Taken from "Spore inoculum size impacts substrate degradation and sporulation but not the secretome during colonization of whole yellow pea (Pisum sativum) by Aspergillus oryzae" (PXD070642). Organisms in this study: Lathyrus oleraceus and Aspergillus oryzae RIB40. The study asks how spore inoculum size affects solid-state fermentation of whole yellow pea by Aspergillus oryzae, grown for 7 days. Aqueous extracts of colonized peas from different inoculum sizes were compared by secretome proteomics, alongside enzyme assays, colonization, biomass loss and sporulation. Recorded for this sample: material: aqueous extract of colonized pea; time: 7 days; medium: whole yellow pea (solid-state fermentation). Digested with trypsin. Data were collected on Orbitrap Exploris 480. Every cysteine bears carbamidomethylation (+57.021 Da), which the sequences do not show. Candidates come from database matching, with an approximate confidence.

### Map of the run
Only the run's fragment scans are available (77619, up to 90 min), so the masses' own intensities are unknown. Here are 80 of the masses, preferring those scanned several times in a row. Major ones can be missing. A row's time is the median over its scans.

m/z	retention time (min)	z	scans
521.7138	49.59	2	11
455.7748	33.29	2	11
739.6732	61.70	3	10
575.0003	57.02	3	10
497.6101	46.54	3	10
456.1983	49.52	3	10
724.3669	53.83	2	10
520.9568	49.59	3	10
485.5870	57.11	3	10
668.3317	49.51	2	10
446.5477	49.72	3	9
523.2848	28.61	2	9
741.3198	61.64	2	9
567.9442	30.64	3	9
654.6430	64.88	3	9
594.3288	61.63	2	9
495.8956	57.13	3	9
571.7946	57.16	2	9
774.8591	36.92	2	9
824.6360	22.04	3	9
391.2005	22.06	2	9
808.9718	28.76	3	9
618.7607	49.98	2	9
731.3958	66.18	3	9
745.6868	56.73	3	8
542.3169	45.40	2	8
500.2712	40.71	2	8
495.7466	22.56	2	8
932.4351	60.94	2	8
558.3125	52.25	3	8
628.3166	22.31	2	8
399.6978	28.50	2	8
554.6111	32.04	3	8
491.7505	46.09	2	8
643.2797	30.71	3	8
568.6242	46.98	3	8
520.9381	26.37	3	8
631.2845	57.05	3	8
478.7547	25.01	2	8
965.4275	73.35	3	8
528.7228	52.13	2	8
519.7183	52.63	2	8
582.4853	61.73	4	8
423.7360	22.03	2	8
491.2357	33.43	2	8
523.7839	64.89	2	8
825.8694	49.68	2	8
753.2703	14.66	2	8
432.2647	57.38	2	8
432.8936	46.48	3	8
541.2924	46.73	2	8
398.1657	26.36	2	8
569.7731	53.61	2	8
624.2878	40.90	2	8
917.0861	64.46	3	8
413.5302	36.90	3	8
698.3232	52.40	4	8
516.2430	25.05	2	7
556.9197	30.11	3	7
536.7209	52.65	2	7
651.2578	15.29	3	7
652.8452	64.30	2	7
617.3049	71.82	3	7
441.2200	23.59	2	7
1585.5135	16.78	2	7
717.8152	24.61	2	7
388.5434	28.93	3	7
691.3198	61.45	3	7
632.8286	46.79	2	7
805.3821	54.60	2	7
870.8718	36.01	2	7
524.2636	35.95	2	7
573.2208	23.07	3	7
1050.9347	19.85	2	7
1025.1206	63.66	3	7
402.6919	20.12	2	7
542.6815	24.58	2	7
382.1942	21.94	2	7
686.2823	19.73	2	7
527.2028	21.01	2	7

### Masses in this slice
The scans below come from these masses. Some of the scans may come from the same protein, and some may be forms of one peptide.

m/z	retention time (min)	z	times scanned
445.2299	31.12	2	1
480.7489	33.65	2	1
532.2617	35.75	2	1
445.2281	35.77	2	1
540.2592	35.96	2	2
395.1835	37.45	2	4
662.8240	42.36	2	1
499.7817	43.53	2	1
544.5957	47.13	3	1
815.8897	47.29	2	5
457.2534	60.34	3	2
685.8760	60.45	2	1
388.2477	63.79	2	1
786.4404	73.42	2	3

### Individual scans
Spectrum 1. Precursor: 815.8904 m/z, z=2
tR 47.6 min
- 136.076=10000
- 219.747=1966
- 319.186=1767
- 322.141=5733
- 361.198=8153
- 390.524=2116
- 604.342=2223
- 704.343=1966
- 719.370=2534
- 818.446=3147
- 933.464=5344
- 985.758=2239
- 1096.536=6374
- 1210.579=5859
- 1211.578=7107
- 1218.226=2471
Peak labels:
* 604.342 = y5+
* 719.370 = y6+
* 818.446 = y7+
* 933.464 = y8+
* 1096.536 = y9+
* 1210.579 = y10+
* 322.141 = b3+
* 136.076 = imm Y
* 1211.578 = y10+ isotope
Putative peptide: TGYVNYDVDTTNLR
Confidence: 0.99
Other possibilities: none found

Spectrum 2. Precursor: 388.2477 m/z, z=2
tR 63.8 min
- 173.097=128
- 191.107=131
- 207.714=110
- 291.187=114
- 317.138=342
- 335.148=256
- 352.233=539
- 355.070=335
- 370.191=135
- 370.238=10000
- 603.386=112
Peak labels: no ion series assigned
Putative peptide: none found

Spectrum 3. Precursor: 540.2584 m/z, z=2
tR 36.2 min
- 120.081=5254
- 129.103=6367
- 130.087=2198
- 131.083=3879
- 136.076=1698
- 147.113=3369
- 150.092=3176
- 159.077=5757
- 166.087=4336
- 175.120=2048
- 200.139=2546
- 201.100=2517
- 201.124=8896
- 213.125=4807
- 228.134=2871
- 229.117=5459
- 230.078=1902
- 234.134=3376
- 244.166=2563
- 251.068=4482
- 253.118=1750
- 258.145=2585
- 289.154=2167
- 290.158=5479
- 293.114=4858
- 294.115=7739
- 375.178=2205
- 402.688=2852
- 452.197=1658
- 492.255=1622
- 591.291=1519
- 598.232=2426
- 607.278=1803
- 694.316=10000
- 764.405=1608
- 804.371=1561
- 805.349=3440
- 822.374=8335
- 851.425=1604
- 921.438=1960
Peak labels:
* 175.120 = y1+
* 492.255 = y3+
* 607.278 = y4+
* 694.316 = y5+
* 822.374 = y6+
* 921.438 = y7+
* 159.077 = b2+
* 258.145 = b3+
* 375.178 = y2-H2O+
* 804.371 = y6-H2O+
* 805.349 = y6-NH3+
* 402.688 = y6-H2O++
* 131.083 = a2+
Putative peptide: SAVQSDVW(+31.99)R
Confidence: 0.90
Other possibilities: none found

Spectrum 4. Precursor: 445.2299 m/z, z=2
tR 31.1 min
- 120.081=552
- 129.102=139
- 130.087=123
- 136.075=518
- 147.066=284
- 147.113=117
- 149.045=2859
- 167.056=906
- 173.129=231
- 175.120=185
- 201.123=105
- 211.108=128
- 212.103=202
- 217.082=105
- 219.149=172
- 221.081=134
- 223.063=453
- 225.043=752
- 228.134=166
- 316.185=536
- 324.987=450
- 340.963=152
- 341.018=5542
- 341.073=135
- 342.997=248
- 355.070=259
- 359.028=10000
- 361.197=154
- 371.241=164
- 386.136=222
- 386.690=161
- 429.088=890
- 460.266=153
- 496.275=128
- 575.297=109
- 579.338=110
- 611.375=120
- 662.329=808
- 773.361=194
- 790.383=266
Peak labels:
* 175.120 = y1+
* 361.197 = y2+
* 460.266 = y3+
* 575.297 = y4+
* 662.329 = y5+
* 790.383 = y6+
* 228.134 = b2+
* 773.361 = y6-NH3+
* 386.690 = y6-H2O++
* 211.108 = b2-NH3+
Putative peptide: VQSDVWR
Confidence: 0.90
Other possibilities: none found

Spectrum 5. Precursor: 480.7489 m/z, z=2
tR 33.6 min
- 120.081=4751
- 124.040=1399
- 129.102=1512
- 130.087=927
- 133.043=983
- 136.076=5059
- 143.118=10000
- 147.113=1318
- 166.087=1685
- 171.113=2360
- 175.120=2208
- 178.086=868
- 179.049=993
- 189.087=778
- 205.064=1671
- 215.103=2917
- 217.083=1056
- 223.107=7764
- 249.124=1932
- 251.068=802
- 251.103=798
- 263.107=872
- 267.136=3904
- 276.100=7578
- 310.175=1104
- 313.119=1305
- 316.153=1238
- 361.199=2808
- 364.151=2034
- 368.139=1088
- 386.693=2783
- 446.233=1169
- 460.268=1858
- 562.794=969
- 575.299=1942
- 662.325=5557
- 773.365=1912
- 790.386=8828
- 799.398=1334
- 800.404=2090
Against scan 4, this peptide measures about 71.04 Da heavier. Shared peaks include that scan's y1+, y2+, y3+, y4+, y5+ and y6+.
Peak labels:
* 175.120 = y1+
* 361.199 = y2+
* 460.268 = y3+
* 575.299 = y4+
* 662.325 = y5+
* 790.386 = y6+
* 171.113 = b2+
* 773.365 = y6-NH3+
* 386.693 = y6-H2O++
* 143.118 = a2+
Putative peptide: AVQSDVWR
Confidence: 0.99
Other possibilities: none found

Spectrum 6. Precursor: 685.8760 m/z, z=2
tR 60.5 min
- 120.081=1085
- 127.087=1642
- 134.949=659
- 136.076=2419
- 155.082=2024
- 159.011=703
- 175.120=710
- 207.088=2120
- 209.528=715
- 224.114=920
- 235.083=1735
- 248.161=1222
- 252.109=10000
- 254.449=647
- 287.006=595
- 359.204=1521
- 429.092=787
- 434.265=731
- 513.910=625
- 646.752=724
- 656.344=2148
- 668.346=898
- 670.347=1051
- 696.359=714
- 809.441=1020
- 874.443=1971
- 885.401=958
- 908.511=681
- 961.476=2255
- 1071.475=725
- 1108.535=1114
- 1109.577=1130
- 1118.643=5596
Peak labels:
* 248.161 = y2+
* 434.265 = y4+
* 696.359 = y6+
* 809.441 = y7+
* 908.511 = y8+
* 1118.643 = y10+
* 252.109 = b2+
* 235.083 = b2-NH3+
* 224.114 = a2+
* 120.081 = imm F
Putative peptide: HNPLVLFDSVTK at M+1
Confidence: 0.99
Other possibilities: none found

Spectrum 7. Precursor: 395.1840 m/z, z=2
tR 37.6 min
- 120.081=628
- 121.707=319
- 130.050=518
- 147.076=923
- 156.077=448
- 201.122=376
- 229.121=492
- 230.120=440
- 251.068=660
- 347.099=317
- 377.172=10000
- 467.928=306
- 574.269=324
Peak labels: no ion series assigned
Putative peptide: unassigned

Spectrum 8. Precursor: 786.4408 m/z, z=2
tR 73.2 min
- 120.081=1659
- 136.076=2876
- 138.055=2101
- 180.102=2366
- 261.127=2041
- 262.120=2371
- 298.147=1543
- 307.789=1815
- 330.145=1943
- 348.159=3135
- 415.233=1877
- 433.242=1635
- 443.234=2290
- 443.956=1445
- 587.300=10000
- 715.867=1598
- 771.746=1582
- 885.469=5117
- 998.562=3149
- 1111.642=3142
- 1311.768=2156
Peak labels:
* 587.300 = y5+
* 885.469 = y9+
* 443.234 = y9++
* 998.562 = y10+
* 1111.642 = y11+
* 1311.768 = y13+
* 261.127 = b2+
* 348.159 = b3+
* 330.145 = b3-H2O+
Putative peptide: IM(+15.99)SILLGGAIPDDLK
Confidence: 0.90
Other possibilities: none found

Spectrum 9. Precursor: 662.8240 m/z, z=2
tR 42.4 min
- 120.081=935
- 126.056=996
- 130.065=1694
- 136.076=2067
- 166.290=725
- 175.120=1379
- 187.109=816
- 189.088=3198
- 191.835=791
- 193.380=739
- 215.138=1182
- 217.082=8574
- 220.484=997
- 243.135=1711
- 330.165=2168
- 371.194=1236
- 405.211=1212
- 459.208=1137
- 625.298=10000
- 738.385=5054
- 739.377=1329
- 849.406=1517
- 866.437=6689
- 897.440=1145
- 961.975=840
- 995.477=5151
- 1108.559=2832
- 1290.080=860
Peak labels:
* 175.120 = y1+
* 405.211 = y3+
* 625.298 = y5+
* 738.385 = y6+
* 866.437 = y7+
* 995.477 = y8+
* 1108.559 = y9+
* 217.082 = b2+
* 330.165 = b3+
* 459.208 = b4+
* 849.406 = y7-NH3+
* 189.088 = a2+
* 215.138 = int(EL-CO)
* 243.135 = int(EL)
* 371.194 = int(LEQ)
* 136.076 = imm Y
Putative peptide: SELEQLGYTER
Confidence: 0.99
Other possibilities: none found

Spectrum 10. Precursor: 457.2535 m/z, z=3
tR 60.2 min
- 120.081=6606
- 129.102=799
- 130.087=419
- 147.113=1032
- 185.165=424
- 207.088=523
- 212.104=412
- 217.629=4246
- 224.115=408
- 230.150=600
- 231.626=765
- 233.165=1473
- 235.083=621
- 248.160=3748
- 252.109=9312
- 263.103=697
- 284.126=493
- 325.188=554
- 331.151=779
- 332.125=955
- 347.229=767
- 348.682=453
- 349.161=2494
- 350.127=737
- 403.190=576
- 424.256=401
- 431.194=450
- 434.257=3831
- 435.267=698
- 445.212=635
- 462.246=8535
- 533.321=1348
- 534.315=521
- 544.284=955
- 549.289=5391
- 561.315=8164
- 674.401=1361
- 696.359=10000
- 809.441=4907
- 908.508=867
Peak labels:
* 147.113 = y1+
* 248.160 = y2+
* 347.229 = y3+
* 434.257 = y4+
* 549.289 = y5+
* 696.359 = y6+
* 348.682 = y6++
* 809.441 = y7+
* 908.508 = y8+
* 252.109 = b2+
* 349.161 = b3+
* 462.246 = b4+
* 231.626 = b4++
* 561.315 = b5+
* 674.401 = b6+
* 129.102 = y1-H2O+
* 130.087 = y1-NH3+
* 230.150 = y2-H2O+
* 235.083 = b2-NH3+
* 331.151 = b3-H2O+
* 544.284 = b5-NH3+
* 224.115 = a2+
* 533.321 = a5+
* 212.104 = int(NP)
* 263.103 = int(FD)
* 325.188 = int(NPL)
* 424.256 = int(NPLV)
* 120.081 = imm F
Putative peptide: HNPLVLFDSVTK
Confidence: 0.99
Other possibilities: none found

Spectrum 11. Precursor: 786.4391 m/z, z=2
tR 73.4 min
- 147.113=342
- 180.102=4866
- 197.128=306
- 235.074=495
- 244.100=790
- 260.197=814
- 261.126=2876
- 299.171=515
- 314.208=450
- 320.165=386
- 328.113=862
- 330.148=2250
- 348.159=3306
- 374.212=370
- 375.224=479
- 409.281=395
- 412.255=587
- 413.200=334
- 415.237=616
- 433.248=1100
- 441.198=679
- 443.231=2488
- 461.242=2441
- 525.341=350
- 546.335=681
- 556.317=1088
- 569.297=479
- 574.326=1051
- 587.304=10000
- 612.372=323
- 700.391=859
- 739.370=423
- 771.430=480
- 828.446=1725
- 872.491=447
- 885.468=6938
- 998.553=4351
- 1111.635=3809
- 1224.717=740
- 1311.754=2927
Same precursor as scan 8 and at about the same time. Shared peaks include that scan's b2+, b3+, y5+, y9+, y10+, y11+ and y13+.
Peak labels:
* 147.113 = y1+
* 260.197 = y2+
* 375.224 = y3+
* 587.304 = y5+
* 700.391 = y6+
* 771.430 = y7+
* 828.446 = y8+
* 885.468 = y9+
* 998.553 = y10+
* 1111.635 = y11+
* 556.317 = y11++
* 1224.717 = y12+
* 1311.754 = y13+
* 261.126 = b2+
* 348.159 = b3+
* 461.242 = b4+
* 574.326 = b5+
* 872.491 = b9+
* 569.297 = y5-H2O+
* 197.128 = b2-CH4SO+
* 330.148 = b3-H2O+
* 320.165 = a3+
* 433.248 = a4+
* 546.335 = a5+
* 235.074 = int(M(+15.99)S)
* 299.171 = int(LGGA)
* 314.208 = int(SIL)
* 328.113 = int(PDD)
* 441.198 = int(IPDD)
Putative peptide: IM(+15.99)SILLGGAIPDDLK
Confidence: 0.99
Other possibilities: none found

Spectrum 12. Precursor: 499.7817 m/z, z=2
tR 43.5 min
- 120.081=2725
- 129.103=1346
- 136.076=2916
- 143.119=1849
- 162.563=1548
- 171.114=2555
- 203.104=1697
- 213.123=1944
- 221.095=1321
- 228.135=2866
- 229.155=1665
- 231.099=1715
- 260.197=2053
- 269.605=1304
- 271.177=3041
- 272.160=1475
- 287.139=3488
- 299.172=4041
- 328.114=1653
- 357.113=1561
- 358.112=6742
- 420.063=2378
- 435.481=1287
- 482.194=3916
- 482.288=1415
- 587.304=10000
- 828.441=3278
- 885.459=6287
Compared with scan 11, this peptide measures about 573.31 Da lighter. The peaks in common include that scan's y2+, y5+, y8+ and y9+. Moved by the same mass: scan 11's b9+ to 299.172 (b4+ here).
Peak labels:
* 260.197 = y2+
* 587.304 = y5+
* 828.441 = y8+
* 885.459 = y9+
* 171.114 = b2+
* 228.135 = b3+
* 299.172 = b4+
* 129.103 = y1-H2O+
* 143.119 = a2+
* 271.177 = a4+
* 328.114 = int(PDD)
Putative peptide: LGGAIPDDLK
Confidence: 0.99
Other possibilities: none found

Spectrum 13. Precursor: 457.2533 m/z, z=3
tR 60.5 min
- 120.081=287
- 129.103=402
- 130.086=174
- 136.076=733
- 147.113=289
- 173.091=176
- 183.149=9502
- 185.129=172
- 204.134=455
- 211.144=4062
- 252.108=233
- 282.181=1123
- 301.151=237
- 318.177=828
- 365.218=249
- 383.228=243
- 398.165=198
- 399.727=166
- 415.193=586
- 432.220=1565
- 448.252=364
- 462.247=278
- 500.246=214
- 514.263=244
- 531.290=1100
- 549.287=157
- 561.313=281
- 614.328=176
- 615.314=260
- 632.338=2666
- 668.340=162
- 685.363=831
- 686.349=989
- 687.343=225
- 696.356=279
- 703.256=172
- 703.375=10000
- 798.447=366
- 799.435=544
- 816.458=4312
Same precursor as scan 10 and at about the same time. Shared peaks include scan 10's b2+, b4+, b5+, y1+, y5+ and y6+.
Peak labels:
* 147.113 = y1+
* 549.287 = y5+
* 696.356 = y6+
* 252.108 = b2+
* 462.247 = b4+
* 561.313 = b5+
* 129.103 = y1-H2O+
* 130.086 = y1-NH3+
* 120.081 = imm F
Putative peptide: HNPLVLFDSVTK
Confidence: 0.90
Other possibilities: none found

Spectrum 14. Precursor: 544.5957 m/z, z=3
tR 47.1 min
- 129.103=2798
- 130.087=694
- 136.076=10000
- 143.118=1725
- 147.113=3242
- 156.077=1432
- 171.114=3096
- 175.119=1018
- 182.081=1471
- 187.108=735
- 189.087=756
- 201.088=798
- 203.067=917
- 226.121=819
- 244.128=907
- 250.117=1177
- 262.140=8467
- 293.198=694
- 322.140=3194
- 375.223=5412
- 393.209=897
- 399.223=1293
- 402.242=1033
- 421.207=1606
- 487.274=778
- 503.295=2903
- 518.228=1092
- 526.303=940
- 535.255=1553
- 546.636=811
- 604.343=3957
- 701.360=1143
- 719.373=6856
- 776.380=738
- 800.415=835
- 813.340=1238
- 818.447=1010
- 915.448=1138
Peak labels:
* 175.119 = y1+
* 402.242 = y3+
* 503.295 = y4+
* 604.343 = y5+
* 719.373 = y6+
* 818.447 = y7+
* 322.140 = b3+
* 421.207 = b4+
* 535.255 = b5+
* 813.340 = b7+
* 701.360 = y6-H2O+
* 800.415 = y7-H2O+
* 915.448 = y8-H2O+
* 518.228 = b5-NH3+
* 136.076 = imm Y
Putative peptide: TGYVNYDVDTTNLR at M+1
Confidence: 0.99
Other possibilities: none found

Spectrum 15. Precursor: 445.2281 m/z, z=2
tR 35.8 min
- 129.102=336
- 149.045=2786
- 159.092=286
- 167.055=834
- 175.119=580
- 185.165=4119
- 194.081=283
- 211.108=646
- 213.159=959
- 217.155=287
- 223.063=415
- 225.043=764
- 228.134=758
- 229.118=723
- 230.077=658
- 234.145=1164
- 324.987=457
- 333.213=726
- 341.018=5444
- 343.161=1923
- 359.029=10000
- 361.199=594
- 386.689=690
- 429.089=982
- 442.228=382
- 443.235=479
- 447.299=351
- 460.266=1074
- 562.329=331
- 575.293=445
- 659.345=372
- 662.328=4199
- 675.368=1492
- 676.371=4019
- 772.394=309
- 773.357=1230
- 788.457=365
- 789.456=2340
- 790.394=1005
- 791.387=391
Same precursor as scan 4, but 5 min later. The peaks in common include scan 4's b2+, y1+, y2+, y3+, y4+, y5+ and y6+.
Peak labels:
* 175.119 = y1+
* 361.199 = y2+
* 460.266 = y3+
* 575.293 = y4+
* 662.328 = y5+
* 790.394 = y6+
* 228.134 = b2+
* 443.235 = y3-NH3+
* 773.357 = y6-NH3+
* 386.689 = y6-H2O++
* 211.108 = b2-NH3+
* 159.092 = imm W
Putative peptide: VQSDVWR
Confidence: 0.99
Other possibilities: none found

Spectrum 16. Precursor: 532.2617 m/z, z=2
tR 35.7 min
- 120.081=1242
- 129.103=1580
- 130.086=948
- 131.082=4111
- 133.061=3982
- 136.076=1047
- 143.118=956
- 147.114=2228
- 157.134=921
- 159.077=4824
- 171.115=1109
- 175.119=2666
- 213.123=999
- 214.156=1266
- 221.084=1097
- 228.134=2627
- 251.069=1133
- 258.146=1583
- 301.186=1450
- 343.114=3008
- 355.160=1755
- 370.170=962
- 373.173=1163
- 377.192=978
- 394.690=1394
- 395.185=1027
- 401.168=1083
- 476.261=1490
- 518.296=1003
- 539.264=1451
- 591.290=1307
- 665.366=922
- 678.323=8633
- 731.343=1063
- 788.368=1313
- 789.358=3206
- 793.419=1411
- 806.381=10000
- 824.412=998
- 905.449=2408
Relative to scan 3, the neutral mass is about 15.99 Da lighter. The peaks in common include that scan's b2+, b3+ and y1+. Moved by the same mass: that scan's y3+ to 476.261, y4+ to 591.290, y5+ to 678.323, y6+ to 806.381, y7+ to 905.449.
Peak labels:
* 175.119 = y1+
* 377.192 = y2+
* 476.261 = y3+
* 591.290 = y4+
* 678.323 = y5+
* 806.381 = y6+
* 905.449 = y7+
* 159.077 = b2+
* 258.146 = b3+
* 788.368 = y6-H2O+
* 789.358 = y6-NH3+
* 394.690 = y6-H2O++
* 395.185 = y6-NH3++
* 131.082 = a2+
* 143.118 = int(AV-CO)
* 171.115 = int(AV)
* 228.134 = int(VQ)
Putative peptide: SAVQSDVW(+15.99)R
Confidence: 0.90
Other possibilities: none found

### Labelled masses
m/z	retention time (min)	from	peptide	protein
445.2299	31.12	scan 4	VQSDVWR	glaA
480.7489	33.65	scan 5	AVQSDVWR	glaA
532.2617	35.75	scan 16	SAVQSDVW(+15.99)R	glaA
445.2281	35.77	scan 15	VQSDVWR	glaA
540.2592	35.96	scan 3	SAVQSDVW(+31.99)R	glaA
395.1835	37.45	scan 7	not assigned	-
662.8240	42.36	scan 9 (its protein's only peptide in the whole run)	SELEQLGYTER	DNA, SC003 (Q2UL86) (rests on one peptide)
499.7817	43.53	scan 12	LGGAIPDDLK	Acid phosphatase (Q2UU86)
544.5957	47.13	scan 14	TGYVNYDVDTTNLR at M+1	Acid phosphatase (Q2UU86)
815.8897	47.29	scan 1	TGYVNYDVDTTNLR	Acid phosphatase (Q2UU86)
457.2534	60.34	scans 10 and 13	HNPLVLFDSVTK	Acid phosphatase (Q2UU86)
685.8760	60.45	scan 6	HNPLVLFDSVTK at M+1	Acid phosphatase (Q2UU86)
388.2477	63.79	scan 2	not assigned	-
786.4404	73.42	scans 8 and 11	IM(+15.99)SILLGGAIPDDLK	Acid phosphatase (Q2UU86)

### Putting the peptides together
- Scans 1, 6, 8, 10, 11, 12, 13 and 14: 4 peptides of Acid phosphatase (AO090009000416, Q2UU86). These scans cover residues 164-175, 259-273 and 316-329 of its 444 residues.
- Scans 3, 4, 5, 15 and 16: 3 peptides of Glucoamylase (glaA, P36914). These scans cover residues 604-612 of its 612 residues.